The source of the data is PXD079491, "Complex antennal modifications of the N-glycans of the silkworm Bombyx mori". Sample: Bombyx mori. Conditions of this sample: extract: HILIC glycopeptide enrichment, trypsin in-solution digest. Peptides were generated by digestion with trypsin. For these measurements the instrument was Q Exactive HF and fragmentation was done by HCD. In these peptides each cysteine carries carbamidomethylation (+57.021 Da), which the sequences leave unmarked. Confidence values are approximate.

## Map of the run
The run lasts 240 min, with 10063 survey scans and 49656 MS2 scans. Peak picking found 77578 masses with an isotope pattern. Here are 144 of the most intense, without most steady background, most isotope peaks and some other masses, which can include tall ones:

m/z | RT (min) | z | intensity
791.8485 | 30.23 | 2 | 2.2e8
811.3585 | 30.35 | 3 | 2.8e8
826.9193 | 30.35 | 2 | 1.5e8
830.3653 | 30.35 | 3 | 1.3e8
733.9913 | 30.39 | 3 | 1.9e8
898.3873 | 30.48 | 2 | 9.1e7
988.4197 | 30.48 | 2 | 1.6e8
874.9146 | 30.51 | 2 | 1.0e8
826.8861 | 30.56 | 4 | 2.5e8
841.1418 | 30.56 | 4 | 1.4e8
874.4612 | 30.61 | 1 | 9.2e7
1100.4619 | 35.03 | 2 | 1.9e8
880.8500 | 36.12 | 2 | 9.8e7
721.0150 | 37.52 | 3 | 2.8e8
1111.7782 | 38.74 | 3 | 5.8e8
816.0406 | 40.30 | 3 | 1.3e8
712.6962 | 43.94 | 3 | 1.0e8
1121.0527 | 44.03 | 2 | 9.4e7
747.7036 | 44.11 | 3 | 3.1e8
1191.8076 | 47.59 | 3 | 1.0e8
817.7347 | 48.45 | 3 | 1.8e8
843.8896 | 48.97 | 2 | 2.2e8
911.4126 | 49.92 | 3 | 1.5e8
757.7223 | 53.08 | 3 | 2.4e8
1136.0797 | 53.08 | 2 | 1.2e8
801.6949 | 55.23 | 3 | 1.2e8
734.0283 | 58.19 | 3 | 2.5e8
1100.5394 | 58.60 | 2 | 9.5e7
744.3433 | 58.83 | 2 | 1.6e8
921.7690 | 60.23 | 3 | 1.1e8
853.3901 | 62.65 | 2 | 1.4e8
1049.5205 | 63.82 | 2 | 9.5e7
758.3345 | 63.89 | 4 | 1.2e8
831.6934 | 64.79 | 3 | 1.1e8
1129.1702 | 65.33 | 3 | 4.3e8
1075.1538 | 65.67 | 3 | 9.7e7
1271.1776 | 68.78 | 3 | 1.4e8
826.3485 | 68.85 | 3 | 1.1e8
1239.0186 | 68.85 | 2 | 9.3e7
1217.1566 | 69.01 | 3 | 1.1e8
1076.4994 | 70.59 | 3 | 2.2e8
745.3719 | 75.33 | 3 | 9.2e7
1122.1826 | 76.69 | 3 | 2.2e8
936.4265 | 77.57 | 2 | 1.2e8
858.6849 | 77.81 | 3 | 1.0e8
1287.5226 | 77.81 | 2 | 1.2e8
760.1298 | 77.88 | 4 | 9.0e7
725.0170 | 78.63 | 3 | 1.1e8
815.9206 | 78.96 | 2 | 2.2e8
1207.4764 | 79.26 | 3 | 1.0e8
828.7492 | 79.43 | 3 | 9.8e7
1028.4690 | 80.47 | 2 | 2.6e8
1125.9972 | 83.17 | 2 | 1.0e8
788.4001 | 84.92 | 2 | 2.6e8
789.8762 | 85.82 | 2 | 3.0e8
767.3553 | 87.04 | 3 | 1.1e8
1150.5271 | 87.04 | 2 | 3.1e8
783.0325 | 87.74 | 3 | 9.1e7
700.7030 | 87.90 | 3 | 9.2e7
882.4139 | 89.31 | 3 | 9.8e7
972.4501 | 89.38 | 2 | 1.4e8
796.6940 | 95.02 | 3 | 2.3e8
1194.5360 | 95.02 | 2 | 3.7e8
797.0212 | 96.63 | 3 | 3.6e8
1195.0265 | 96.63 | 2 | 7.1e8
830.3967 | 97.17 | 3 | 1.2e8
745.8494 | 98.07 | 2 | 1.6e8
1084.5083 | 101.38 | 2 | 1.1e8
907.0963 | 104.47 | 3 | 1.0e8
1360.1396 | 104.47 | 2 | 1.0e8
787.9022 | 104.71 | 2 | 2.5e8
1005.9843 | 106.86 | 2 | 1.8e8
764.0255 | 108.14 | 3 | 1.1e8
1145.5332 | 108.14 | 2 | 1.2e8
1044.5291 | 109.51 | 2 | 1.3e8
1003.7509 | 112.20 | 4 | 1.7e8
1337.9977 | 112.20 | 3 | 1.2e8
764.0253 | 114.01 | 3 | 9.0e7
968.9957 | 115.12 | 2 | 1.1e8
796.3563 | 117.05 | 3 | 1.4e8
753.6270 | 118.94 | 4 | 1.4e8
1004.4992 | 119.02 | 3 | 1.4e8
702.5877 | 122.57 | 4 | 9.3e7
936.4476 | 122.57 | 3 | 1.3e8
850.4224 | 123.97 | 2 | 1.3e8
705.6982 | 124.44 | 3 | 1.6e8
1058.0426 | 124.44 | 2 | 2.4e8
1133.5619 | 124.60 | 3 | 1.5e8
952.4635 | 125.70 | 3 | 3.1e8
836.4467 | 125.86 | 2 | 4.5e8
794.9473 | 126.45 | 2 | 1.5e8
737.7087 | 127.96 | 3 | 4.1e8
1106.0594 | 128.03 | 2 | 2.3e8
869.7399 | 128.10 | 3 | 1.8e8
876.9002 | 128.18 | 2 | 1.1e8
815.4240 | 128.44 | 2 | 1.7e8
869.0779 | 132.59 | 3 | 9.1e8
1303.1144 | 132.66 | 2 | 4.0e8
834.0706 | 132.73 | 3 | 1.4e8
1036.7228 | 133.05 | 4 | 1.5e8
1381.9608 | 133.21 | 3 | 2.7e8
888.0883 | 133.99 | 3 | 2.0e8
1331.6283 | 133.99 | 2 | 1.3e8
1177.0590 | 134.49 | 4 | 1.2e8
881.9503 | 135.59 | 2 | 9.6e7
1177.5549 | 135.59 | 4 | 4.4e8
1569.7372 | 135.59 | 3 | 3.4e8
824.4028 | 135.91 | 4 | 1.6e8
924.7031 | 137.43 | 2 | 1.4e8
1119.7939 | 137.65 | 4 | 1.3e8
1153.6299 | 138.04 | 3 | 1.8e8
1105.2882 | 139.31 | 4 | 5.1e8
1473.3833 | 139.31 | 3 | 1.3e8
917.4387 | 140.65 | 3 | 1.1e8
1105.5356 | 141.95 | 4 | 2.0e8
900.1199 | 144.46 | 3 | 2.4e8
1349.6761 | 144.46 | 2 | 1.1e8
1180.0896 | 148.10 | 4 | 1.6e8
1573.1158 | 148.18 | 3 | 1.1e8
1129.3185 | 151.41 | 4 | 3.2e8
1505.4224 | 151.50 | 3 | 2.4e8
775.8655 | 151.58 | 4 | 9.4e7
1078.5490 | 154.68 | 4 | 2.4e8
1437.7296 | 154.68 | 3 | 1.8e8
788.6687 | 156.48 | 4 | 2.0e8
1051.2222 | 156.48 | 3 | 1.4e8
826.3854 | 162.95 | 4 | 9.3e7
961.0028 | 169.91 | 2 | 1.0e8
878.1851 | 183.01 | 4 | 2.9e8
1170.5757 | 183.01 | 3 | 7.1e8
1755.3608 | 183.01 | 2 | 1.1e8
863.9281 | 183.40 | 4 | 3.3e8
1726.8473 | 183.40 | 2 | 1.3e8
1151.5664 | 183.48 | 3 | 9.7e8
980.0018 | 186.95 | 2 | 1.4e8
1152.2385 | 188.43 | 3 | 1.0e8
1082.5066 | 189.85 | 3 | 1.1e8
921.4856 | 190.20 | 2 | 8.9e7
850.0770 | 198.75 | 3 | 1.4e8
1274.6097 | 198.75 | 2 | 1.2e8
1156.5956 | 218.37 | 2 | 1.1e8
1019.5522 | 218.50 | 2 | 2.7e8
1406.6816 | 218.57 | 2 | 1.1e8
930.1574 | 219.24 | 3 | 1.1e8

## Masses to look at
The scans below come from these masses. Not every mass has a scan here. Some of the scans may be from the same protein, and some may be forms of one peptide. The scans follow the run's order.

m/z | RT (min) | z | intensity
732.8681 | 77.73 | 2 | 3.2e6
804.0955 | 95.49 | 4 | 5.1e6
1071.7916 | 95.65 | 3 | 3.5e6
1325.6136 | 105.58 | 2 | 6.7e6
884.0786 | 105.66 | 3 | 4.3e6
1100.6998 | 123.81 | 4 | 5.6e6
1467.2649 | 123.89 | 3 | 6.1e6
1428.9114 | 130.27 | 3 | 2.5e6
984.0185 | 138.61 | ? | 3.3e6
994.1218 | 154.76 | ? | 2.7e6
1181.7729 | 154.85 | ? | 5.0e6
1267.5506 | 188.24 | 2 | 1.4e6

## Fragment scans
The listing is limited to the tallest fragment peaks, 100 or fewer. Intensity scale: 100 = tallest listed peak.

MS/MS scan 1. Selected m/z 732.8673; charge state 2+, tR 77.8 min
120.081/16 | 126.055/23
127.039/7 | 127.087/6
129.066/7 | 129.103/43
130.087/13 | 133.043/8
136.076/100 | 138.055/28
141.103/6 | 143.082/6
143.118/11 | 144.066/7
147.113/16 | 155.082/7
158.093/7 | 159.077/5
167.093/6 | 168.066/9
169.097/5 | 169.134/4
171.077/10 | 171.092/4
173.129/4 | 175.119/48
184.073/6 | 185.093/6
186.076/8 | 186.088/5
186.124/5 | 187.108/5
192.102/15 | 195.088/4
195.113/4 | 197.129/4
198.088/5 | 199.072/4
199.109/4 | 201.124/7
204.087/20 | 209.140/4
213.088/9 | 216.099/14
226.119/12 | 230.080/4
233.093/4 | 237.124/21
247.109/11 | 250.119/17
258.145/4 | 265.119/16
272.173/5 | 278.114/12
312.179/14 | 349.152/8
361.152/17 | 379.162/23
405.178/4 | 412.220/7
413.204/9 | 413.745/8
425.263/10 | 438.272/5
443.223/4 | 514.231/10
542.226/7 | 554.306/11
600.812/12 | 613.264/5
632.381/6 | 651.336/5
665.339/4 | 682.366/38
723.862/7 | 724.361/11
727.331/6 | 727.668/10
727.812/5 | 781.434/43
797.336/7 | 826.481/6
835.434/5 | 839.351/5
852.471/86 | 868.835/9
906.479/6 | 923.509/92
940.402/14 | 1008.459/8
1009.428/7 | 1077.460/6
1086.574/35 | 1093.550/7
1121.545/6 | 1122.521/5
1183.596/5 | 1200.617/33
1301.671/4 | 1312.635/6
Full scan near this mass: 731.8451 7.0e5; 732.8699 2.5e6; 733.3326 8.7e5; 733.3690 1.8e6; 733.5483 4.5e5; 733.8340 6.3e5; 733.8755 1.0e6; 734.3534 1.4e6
Fragment ions: imm. Y (136.076), internal AA (143.082), y1-NH3 (158.093), y1 (175.119), internal TN-H2O (198.088), internal TN (216.099), a2 (237.124), b2-H2O (247.109), internal NY-CO (250.119), b2 (265.119), internal NY (278.114), y2 (312.179), internal NYA (349.152), b3-H2O (361.152), b3 (379.162), y3 (425.263), a4 (514.231), b4 (542.226), y4 (554.306), y10 2+ (600.812), b5 (613.264), y11 2+ (651.336), y5-NH3 (665.339), y5 (682.366), prec-H2O 2+ (723.862), prec-NH3 2+ (724.361), y6 (781.434), y7 (852.471), y8-NH3 (906.479), y8 (923.509), y9 (1086.574), y10-NH3 (1183.596), y10 (1200.617), y11 (1301.671)
Interpretation: YTNYAAVQELHR, almost certain

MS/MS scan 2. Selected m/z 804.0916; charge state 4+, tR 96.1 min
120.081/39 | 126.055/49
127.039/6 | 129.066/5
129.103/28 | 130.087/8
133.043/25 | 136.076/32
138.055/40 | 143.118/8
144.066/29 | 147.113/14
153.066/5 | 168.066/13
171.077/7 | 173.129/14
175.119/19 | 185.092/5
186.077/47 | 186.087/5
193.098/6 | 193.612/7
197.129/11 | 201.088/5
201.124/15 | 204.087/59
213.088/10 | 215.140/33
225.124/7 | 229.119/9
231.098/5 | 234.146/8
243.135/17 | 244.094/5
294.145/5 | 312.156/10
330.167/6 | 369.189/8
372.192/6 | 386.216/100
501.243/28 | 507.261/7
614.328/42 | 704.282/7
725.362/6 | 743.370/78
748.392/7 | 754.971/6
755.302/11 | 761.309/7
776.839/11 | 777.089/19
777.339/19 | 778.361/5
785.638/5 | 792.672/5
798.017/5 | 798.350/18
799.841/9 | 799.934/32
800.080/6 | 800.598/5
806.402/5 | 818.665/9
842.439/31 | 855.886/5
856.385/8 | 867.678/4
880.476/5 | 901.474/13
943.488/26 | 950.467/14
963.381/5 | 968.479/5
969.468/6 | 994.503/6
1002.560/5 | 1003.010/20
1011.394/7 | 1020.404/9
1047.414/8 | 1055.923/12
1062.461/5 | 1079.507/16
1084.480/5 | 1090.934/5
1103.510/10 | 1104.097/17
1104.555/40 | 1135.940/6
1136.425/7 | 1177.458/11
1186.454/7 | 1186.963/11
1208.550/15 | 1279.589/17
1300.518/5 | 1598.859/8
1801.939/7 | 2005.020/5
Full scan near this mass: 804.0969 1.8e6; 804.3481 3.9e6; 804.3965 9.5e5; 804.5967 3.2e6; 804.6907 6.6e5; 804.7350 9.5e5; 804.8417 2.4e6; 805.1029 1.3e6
Fragment ions: imm. F (120.081), imm. C(cam) (133.043), y1 (175.119), y3 2+ (193.612), a2 (215.140), b2-H2O (225.124), b2 (243.135), internal TVE-H2O (312.156), internal TVE (330.167), y3-NH3 (369.189), y6 2+ (372.192), y3 (386.216), y4 (501.243), y5 (614.328), b18 3+ (704.282), y6-H2O (725.362), y6 (743.370), prec-NH3 4+ (799.841), y7 (842.439), y8 (943.488), b16 2+ (963.381), b17-H2O 2+ (1011.394), b17 2+ (1020.404), b18-NH3 2+ (1047.414), b18 2+ (1055.923), b9 (1062.461), y9 (1103.510), b19 2+ (1135.940), b20-H2O 2+ (1177.458), b20 2+ (1186.454), b20 2+ 13C (1186.963), b22 2+ (1300.518)
Interpretation: ELFCN[Deamidated]GKPDCKDESDENACTVELDPNR, more likely than not

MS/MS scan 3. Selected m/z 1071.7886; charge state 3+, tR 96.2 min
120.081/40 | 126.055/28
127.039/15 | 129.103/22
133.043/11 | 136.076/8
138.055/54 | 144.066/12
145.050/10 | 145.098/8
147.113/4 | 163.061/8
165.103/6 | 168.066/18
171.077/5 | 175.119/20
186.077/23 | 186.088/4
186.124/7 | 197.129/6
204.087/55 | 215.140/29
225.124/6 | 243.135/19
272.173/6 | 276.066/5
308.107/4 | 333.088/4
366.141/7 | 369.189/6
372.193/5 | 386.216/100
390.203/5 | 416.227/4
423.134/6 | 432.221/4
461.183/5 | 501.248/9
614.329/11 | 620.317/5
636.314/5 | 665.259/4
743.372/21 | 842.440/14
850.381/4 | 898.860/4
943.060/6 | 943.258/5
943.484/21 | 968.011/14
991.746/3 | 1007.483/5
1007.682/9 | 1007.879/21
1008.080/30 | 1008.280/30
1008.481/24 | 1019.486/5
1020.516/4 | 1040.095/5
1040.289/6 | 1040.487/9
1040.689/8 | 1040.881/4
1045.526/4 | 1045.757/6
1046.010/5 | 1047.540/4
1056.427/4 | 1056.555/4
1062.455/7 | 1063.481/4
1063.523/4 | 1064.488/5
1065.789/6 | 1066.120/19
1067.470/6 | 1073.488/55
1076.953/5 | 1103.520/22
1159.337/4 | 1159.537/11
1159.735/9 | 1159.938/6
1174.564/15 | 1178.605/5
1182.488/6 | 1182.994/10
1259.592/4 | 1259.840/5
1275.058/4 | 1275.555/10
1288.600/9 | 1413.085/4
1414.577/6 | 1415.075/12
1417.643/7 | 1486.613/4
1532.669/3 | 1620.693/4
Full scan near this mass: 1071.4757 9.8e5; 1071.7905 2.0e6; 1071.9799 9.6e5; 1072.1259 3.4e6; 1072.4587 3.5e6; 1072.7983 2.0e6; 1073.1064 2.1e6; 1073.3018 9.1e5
Fragment ions: imm. F (120.081), imm. C(cam) (133.043), y1 (175.119), a2 (215.140), b2-H2O (225.124), b2 (243.135), internal CN[Deamidated]G (333.088), y3-NH3 (369.189), y6 2+ (372.193), y3 (386.216), b3 (390.203), internal FCN[Deamidated] (423.134), internal CN[Deamidated]GK (461.183), y4 (501.248), y5 (614.329), b5 (665.259), y6 (743.372), y7 (842.440), b7 (850.381), b15 2+ (898.860), y8 (943.484), b9 (1062.455), prec-H2O 3+ (1065.789), prec-NH3 3+ (1066.120), y9 (1103.520), y10 (1174.564), y20 2+ (1182.488), y20 2+ 13C (1182.994), y22 2+ (1275.058), y22 2+ 13C (1275.555), y11 (1288.600), b24 2+ (1414.577), b24 2+ 13C (1415.075), y12 (1417.643), y13 (1532.669)
Interpretation: ELFCN[Deamidated]GKPDCKDESDENACTVELDPNR, almost certain

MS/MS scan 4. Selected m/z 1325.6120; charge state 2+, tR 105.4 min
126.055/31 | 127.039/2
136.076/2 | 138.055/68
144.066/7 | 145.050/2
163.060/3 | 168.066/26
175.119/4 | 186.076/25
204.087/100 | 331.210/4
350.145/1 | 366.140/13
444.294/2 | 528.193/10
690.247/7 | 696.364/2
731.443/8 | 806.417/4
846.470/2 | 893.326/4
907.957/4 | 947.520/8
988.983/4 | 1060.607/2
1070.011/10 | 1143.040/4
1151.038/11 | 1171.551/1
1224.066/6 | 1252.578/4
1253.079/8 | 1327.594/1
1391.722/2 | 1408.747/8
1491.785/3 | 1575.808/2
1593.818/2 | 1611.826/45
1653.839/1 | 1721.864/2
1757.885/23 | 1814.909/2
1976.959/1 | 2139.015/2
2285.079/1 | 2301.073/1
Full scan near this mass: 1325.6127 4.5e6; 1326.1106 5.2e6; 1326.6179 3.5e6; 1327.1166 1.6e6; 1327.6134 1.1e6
Fragment ions: imm. Y (136.076), HexNAc fragment (138.055), HexNAc fragment (144.066), HexNAc-2H2O (168.066), y1 (175.119), HexNAc-H2O (186.076), HexNAc (204.087), y3 (331.210), HexHexNAc (366.140), y4 (444.294), Hex2HexNAc (528.193), y7 (731.443), Y1 2+ (806.417), y8 (846.470), Y2 2+ (907.957), y9 (947.520), Y3 2+ (988.983), y10 (1060.607), Y4 2+ (1070.011), Y5 2+ (1151.038), Y0 (1408.747), Y1 (1611.826), Y1+Fuc (1757.885), Y2 (1814.909), Y3 (1976.959), Y4 (2139.015), Y5 (2301.073)
Interpretation: YANITDSSIIGVR, glycosylated (about 1241 Da of glycan, composition uncertain), highly likely

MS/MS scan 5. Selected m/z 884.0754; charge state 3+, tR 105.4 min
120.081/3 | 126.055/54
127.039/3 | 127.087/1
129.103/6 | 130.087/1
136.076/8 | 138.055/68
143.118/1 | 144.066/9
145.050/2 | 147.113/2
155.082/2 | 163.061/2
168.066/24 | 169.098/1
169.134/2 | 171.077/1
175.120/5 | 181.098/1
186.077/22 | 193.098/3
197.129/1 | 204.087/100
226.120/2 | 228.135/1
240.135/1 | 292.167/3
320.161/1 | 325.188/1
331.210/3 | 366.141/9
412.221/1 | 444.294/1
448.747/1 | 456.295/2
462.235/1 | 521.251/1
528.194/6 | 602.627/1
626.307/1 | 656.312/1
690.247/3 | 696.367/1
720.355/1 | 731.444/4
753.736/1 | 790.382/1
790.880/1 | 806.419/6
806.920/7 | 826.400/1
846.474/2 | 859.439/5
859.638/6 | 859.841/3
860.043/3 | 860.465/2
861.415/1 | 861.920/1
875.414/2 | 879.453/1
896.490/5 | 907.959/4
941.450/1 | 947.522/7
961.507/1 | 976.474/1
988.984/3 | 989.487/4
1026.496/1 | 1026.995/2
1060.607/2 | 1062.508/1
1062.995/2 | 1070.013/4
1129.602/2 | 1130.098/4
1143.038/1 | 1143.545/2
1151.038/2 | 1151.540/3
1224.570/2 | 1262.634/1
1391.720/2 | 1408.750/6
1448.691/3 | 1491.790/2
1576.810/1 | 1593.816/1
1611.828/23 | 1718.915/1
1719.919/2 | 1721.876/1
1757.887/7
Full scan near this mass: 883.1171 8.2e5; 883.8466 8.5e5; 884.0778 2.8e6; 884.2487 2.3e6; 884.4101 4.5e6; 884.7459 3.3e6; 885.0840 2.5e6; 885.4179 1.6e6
Fragment ions: imm. Y (136.076), HexNAc fragment (138.055), HexNAc fragment (144.066), HexNAc-2H2O (168.066), y1 (175.120), HexNAc-H2O (186.077), HexNAc (204.087), internal NI (228.135), y3 (331.210), HexHexNAc (366.141), y4 (444.294), b4 (462.235), Hex2HexNAc (528.194), y7 (731.444), Y1 2+ (806.419), Y1 2+ 13C (806.920), y8 (846.474), Y1+Fuc 2+ (879.453), Y2 2+ (907.959), y9 (947.522), Y3 2+ (988.984), Y3 2+ 13C (989.487), y10 (1060.607), Y4 2+ (1070.013), Y5 2+ (1151.038), Y5 2+ 13C (1151.540), Y0 (1408.750), Y1 (1611.828), Y1+Fuc (1757.887)
Interpretation: YAN[Glycan:HexNAc3Hex3Fuc1]ITDSSIIGVR, highly likely

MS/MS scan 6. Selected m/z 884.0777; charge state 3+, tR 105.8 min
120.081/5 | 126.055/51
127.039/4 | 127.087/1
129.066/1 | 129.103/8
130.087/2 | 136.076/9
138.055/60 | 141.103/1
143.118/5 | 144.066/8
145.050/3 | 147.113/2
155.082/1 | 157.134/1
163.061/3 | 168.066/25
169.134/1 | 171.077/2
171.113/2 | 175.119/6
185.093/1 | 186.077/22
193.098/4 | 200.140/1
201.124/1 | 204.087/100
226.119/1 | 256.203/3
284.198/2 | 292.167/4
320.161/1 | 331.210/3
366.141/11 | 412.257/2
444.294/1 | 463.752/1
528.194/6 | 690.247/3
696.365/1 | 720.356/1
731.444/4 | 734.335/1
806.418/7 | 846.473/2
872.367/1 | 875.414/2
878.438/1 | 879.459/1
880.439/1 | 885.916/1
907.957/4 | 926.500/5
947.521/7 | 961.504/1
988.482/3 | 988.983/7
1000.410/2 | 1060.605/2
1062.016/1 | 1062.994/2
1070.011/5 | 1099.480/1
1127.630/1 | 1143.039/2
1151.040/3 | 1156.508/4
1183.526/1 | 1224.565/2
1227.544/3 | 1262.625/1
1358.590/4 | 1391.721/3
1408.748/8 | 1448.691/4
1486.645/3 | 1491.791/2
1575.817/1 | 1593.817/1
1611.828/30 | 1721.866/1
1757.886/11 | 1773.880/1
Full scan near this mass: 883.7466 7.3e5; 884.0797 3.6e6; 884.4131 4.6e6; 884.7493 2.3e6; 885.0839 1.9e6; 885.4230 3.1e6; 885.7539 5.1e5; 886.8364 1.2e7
Fragment ions: imm. Y (136.076), HexNAc fragment (138.055), internal IG-CO (143.118), HexNAc fragment (144.066), HexNAc-2H2O (168.066), internal IG (171.113), y1 (175.119), HexNAc-H2O (186.077), internal SI (201.124), HexNAc (204.087), internal IIG (284.198), y3 (331.210), HexHexNAc (366.141), y4 (444.294), Hex2HexNAc (528.194), y7 (731.444), Y1 2+ (806.418), y8 (846.473), Y2 2+ (907.957), y9 (947.521), Y3 2+ (988.983), y10 (1060.605), Y4 2+ (1070.011), Y5 2+ (1151.040), Y0 (1408.748), Y1 (1611.828), Y1+Fuc (1757.886)
Interpretation: YANITDSSIIGVR carrying about 1241 Da of N-glycan of unsettled composition, highly likely

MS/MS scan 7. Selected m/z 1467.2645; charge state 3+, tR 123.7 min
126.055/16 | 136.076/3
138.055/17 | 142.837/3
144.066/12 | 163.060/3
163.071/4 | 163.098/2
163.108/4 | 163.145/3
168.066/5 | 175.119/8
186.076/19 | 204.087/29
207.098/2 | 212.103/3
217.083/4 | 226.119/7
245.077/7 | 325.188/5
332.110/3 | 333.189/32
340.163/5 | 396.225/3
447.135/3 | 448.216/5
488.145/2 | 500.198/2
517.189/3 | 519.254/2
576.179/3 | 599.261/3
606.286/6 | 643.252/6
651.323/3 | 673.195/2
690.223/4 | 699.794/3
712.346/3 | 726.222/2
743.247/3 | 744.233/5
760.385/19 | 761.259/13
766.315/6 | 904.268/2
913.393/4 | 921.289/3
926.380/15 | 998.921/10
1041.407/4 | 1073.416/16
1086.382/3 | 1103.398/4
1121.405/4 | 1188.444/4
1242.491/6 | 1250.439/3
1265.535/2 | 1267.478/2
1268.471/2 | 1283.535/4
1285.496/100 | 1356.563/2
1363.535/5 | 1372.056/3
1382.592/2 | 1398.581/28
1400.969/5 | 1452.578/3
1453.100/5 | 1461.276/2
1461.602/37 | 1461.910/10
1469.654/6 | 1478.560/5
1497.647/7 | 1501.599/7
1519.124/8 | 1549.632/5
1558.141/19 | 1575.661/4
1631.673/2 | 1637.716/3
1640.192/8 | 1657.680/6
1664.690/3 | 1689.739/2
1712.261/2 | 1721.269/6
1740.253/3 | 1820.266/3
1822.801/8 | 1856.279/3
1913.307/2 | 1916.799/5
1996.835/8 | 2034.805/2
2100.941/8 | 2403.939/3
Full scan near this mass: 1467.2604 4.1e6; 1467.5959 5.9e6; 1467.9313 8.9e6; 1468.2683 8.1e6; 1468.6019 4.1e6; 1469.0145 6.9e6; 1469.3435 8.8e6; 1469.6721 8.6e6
Fragment ions: y1 (175.119), internal PN (212.103), a2 (217.083), b2 (245.077), b3 (332.110), y3 (333.189), internal PNQ (340.163), b4 (447.135), y4 (448.216), internal PDCD (488.145), y5 (519.254), b5 (576.179), internal PNQCV (599.261), y6 (606.286), y11 2+ (643.252), internal PNRAPD (651.323), b6-NH3 (673.195), b6 (690.223), y12 2+ (699.794), internal PNQCVL (712.346), b7-H2O (743.247), b7-NH3 (744.233), b7 (761.259), y7 (766.315), b8-NH3 (904.268), y8 (913.393), b8 (921.289), y17 2+ (998.921), y9 (1073.416), b10-H2O (1103.398), b10 (1121.405), y10 (1188.444), y21 2+ (1242.491), b11 (1250.439), y11-H2O (1267.478), y11-NH3 (1268.471), y11 (1285.496), b12 (1363.535), b24 2+ (1372.056), y12 (1398.581), y25-NH3 2+ (1453.100), y25 2+ (1461.602), b13 (1478.560), y13 (1497.647), b26 2+ (1501.599), y26 2+ (1519.124), b27-NH3 2+ (1549.632), b27 2+ (1558.141), y27 2+ (1575.661), y28-NH3 2+ (1631.673), y28 2+ (1640.192), y14 (1657.680), y30 2+ (1740.253), y31 2+ (1820.266), b17 (1916.799), y17 (1996.835), b21 (2403.939)
Interpretation: DESDENACTVELDPNRAPDCDPNQCVLPDCFCSADGTR, almost certain

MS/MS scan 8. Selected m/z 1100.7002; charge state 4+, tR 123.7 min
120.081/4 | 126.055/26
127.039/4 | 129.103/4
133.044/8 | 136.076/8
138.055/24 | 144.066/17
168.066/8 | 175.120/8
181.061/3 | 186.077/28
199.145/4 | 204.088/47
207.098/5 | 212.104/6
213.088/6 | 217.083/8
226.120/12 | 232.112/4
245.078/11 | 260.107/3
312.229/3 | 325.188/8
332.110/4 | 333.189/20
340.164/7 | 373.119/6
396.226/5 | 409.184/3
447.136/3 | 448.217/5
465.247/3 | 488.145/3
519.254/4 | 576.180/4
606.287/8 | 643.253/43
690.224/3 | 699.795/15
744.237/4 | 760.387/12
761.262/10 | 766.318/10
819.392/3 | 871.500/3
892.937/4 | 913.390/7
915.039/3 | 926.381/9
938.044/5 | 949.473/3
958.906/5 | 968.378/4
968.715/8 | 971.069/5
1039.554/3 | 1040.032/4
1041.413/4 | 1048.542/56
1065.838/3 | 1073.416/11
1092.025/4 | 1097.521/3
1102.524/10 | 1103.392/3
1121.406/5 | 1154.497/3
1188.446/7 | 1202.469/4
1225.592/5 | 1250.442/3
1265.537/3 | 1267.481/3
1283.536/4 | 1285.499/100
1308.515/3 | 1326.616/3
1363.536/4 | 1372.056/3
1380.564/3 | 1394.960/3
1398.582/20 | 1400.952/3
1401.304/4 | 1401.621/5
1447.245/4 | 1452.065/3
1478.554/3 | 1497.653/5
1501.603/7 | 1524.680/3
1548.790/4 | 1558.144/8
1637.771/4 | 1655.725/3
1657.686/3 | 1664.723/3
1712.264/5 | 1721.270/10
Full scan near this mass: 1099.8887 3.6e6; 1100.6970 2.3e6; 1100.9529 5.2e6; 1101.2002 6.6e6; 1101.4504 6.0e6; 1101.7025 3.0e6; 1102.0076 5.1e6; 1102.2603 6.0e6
Same neutral mass as scan 7, in a different charge state and at about the same time. Shared peaks include scan 7's y9, y10, y11, y11 2+, y12, y12 2+, y13 and y14.
Fragment ions: imm. F (120.081), imm. C(cam) (133.044), y1 (175.120), internal PN (212.104), internal DP (213.088), a2 (217.083), internal CV-CO (232.112), b2 (245.078), internal CV (260.107), b3 (332.110), y3 (333.189), internal PNQ (340.164), internal PDC (373.119), b4 (447.136), y4 (448.217), internal PDCD (488.145), y5 (519.254), b5 (576.180), y6 (606.287), y11 2+ (643.253), b6 (690.224), y12 2+ (699.795), b7-NH3 (744.237), b7 (761.262), y7 (766.318), y8 (913.390), b17 2+ (958.906), y9 (1073.416), b10-H2O (1103.392), b10 (1121.406), y10 (1188.446), b21 2+ (1202.469), b11 (1250.442), y11-H2O (1267.481), y11 (1285.499), b12 (1363.536), b24 2+ (1372.056), y12-H2O (1380.564), y12 (1398.582), b25 2+ (1452.065), b13 (1478.554), y13 (1497.653), b26 2+ (1501.603), b27 2+ (1558.144), y14 (1657.686)
Interpretation: DESDENACTVELDPNRAPDCDPNQCVLPDCFCSADGTR, almost certain

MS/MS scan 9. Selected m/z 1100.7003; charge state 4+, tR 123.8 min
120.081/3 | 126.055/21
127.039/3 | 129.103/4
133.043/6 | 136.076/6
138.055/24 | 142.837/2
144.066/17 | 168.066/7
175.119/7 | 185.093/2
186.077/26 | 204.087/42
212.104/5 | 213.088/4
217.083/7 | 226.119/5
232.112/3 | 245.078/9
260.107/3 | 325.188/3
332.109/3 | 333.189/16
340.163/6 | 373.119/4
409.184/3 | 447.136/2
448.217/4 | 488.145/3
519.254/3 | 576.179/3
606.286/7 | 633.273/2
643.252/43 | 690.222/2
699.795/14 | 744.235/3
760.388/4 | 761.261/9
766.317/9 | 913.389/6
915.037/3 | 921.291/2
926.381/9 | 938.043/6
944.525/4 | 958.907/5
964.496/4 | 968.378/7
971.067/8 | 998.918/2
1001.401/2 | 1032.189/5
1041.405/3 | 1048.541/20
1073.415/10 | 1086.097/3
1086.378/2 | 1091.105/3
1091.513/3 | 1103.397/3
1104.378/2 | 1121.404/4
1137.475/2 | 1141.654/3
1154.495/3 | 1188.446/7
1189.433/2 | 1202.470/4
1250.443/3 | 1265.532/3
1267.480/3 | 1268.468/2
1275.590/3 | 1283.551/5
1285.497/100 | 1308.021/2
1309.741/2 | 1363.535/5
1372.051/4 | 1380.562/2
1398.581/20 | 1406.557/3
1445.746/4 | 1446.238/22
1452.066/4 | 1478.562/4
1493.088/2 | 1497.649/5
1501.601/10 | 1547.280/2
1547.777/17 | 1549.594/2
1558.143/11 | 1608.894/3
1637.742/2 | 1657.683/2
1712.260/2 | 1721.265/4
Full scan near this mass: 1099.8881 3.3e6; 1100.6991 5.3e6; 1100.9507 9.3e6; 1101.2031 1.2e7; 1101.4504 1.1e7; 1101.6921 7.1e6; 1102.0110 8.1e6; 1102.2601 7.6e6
Same precursor as scan 8 and at about the same time. The peaks in common include scan 8's y9, y10, y11, y11 2+, y12, y12 2+, y13 and y14.
Fragment ions: imm. F (120.081), imm. C(cam) (133.043), y1 (175.119), internal DP-CO (185.093), internal PN (212.104), internal DP (213.088), a2 (217.083), internal CV-CO (232.112), b2 (245.078), internal CV (260.107), b3 (332.109), y3 (333.189), internal PNQ (340.163), internal PDC (373.119), b4 (447.136), y4 (448.217), internal PDCD (488.145), y5 (519.254), b5 (576.179), y6 (606.286), y11 2+ (643.252), b6 (690.222), y12 2+ (699.795), b7-NH3 (744.235), b7 (761.261), y7 (766.317), y8 (913.389), b8 (921.291), b17 2+ (958.907), y17 2+ (998.918), y9 (1073.415), b10-H2O (1103.397), b10-NH3 (1104.378), b10 (1121.404), y10 (1188.446), b21 2+ (1202.470), b11 (1250.443), y11-H2O (1267.480), y11-NH3 (1268.468), y11 (1285.497), b23 2+ (1308.021), b12 (1363.535), b24 2+ (1372.051), y12-H2O (1380.562), y12 (1398.581), b25 2+ (1452.066), b13 (1478.562), b26-NH3 2+ (1493.088), y13 (1497.649), b26 2+ (1501.601), b27 2+ (1558.143), y14 (1657.683)
Interpretation: DESDENACTVELDPNRAPDCDPNQCVLPDCFCSADGTR, almost certain

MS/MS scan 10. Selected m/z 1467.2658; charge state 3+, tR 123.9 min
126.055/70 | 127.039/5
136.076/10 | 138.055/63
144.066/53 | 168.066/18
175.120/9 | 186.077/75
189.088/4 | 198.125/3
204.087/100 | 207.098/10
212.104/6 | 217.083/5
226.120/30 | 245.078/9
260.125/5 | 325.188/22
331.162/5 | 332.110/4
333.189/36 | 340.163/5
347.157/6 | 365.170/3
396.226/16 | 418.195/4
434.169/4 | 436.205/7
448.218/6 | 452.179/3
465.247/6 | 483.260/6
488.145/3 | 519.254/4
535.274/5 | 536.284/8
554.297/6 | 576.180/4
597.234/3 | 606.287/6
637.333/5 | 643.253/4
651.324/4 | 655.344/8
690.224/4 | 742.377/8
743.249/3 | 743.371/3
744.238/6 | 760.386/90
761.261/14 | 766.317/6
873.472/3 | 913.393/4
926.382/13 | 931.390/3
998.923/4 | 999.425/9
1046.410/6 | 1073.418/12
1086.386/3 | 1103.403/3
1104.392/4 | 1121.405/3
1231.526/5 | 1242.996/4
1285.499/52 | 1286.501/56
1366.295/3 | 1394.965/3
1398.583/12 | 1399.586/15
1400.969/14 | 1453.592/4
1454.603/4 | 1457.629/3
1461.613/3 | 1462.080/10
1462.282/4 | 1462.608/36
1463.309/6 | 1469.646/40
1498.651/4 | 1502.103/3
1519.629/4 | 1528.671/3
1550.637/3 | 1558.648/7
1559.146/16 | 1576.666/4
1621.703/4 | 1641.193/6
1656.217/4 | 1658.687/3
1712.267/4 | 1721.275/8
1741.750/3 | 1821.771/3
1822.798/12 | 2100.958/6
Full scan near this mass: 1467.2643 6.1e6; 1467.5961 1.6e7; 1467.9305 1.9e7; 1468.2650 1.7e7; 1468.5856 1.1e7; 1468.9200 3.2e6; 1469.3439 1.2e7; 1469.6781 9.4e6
The same neutral mass as scan 9, in a different charge state and at about the same time. Recurring here: scan 9's y6, y7, y8, y9, y11, y11 2+, y12 and y17 2+.
Fragment ions: y1 (175.120), a2 (217.083), b2 (245.078), b3 (332.110), y3 (333.189), y4 (448.218), y5 (519.254), b5 (576.180), y6 (606.287), y11 2+ (643.253), b6 (690.224), b7-H2O (743.249), b7-NH3 (744.238), b7 (761.261), y7 (766.317), y8 (913.393), y17 2+ (998.923), y9 (1073.418), b10-H2O (1103.403), b10-NH3 (1104.392), b10 (1121.405), y11 (1285.499), y11 13C (1286.501), y12 (1398.583), y12 13C (1399.586), y25 2+ (1461.613)
Interpretation: DESDENACTVELDPNRAPDCDPNQCVLPDCFCSADGTR, highly likely

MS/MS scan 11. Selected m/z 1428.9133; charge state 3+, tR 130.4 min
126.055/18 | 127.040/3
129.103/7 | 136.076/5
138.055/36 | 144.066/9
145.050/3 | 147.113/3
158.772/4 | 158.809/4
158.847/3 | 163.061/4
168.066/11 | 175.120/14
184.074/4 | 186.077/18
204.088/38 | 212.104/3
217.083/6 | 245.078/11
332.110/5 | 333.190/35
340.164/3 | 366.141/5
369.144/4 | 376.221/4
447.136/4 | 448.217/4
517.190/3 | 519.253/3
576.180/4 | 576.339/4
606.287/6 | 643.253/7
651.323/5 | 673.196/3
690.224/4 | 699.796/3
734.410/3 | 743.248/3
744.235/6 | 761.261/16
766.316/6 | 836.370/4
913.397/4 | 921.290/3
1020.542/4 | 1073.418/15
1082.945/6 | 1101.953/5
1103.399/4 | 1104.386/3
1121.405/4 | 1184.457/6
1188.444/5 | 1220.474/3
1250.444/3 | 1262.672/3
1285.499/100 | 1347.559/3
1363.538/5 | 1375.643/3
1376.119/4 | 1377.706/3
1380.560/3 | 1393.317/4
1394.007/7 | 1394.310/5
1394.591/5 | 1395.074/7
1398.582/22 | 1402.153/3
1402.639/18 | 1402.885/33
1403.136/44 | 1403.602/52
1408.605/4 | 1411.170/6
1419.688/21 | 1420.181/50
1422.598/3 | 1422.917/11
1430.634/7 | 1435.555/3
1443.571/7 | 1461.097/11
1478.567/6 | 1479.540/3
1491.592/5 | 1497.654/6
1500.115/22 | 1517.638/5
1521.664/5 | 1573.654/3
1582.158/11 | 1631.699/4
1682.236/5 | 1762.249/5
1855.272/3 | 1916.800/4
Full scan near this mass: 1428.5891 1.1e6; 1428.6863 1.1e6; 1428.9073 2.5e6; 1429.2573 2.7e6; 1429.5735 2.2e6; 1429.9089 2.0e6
Relative to scan 7, this peptide measures about 115.05 Da lighter. Recurring here: scan 7's y7, y9, y10, y11, y11 2+, y12, y12 2+ and y13.
Fragment ions: y1 (175.120), b2 (217.083), b3 (332.110), y3 (333.190), internal PNQ (340.164), y4 (448.217), y5 (519.253), y6 (606.287), y11 2+ (643.253), internal PNRAPD (651.323), y12 2+ (699.796), y7 (766.316), y9 (1073.418), y10 (1188.444), y11 (1285.499), y23-NH3 2+ (1347.559), b12 (1363.538), y12-H2O (1380.560), y12 (1398.582), prec-H2O 3+ (1422.917), b13-NH3 (1443.571), y13 (1497.654)
Interpretation: ESDENACTVELDPNRAPDCDPNQCVLPDCFCSADGTR, highly likely

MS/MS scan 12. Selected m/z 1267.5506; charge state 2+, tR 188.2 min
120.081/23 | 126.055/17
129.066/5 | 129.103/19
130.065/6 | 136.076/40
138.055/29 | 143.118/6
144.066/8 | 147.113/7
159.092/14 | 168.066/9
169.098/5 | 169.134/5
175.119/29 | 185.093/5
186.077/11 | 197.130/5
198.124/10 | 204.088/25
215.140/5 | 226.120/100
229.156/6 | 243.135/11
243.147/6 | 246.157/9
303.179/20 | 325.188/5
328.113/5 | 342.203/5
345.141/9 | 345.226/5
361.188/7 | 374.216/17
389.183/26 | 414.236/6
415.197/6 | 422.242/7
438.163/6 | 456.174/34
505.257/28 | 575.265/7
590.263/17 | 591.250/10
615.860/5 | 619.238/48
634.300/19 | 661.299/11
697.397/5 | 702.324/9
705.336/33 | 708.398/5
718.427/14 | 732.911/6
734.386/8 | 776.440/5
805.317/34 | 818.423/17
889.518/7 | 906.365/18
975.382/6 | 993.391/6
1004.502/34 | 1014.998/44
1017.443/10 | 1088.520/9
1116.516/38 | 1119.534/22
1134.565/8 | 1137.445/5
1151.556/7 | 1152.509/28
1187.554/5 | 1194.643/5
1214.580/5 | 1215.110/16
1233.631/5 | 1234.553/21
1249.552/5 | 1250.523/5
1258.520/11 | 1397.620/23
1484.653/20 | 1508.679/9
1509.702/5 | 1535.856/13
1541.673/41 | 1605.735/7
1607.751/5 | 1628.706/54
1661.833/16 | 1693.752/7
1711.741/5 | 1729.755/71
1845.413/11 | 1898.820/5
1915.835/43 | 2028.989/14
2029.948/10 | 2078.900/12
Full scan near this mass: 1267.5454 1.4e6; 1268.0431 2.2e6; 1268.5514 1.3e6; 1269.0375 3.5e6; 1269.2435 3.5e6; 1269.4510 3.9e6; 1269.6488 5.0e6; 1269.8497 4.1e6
Fragment ions: internal AG (129.066), imm. Y (136.076), imm. W (159.092), y1 (175.119), internal PQ-CO (198.124), internal PQ (226.120), y2 (246.157), y3 (303.179), b3 (328.113), y4 (374.216), internal PQY (389.183), internal DWL (415.197), b4-H2O (438.163), b4 (456.174), y5 (505.257), internal PQYW (575.265), b5 (619.238), y6 (634.300), y7 (705.336), b6 (805.317), y8 (818.423), b7 (906.365), b8-H2O (975.382), b8 (993.391), y9 (1004.502), y10 (1119.534), b10 (1137.445), y20 2+ (1152.509), y11 (1234.553), prec-H2O 2+ (1258.520), y12 (1397.620), y13 (1484.653), y14 (1541.673), y15 (1628.706), y16-H2O (1711.741), y16 (1729.755), y17-NH3 (1898.820), y17 (1915.835), y18 (2078.900)
Interpretation: DDPQYWTSGSYDDWLAEMAGAR, almost certain

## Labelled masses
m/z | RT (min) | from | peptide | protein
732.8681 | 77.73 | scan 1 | YTNYAAVQELHR | Chitin deacetylase 1 (Q1HQA6)
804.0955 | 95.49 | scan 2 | ELFCN[Deamidated]GKPDCKDESDENACTVELDPNR (uncertain) | Chitin deacetylase 1 (Q1HQA6), if the peptide is right
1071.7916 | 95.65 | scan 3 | ELFCN[Deamidated]GKPDCKDESDENACTVELDPNR | Chitin deacetylase 1 (Q1HQA6)
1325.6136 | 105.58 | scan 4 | YANITDSSIIGVR with an N-glycan of about 1241 Da, composition not settled | Chitin deacetylase 1 (Q1HQA6)
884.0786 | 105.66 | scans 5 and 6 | YAN[Glycan:HexNAc3Hex3Fuc1]ITDSSIIGVR | Chitin deacetylase 1 (Q1HQA6)
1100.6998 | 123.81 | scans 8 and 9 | DESDENACTVELDPNRAPDCDPNQCVLPDCFCSADGTR | Chitin deacetylase 1 (Q1HQA6)
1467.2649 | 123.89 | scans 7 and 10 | DESDENACTVELDPNRAPDCDPNQCVLPDCFCSADGTR | Chitin deacetylase 1 (Q1HQA6)
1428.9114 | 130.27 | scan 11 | ESDENACTVELDPNRAPDCDPNQCVLPDCFCSADGTR | Chitin deacetylase 1 (Q1HQA6)
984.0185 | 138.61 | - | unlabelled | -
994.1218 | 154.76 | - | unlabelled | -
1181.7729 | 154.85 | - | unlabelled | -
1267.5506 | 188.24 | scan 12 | DDPQYWTSGSYDDWLAEMAGAR | Chitin deacetylase 1 (Q1HQA6)

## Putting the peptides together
- Scans 1, 3, 4, 5, 6, 7, 8, 9, 10, 11 and 12: 6 peptides of Chitin deacetylase 1 (732885, Q1HQA6). These scans cover residues 139-187, 243-254, 268-289 and 295-307 of its 543 residues. Scan 2 may belong here too.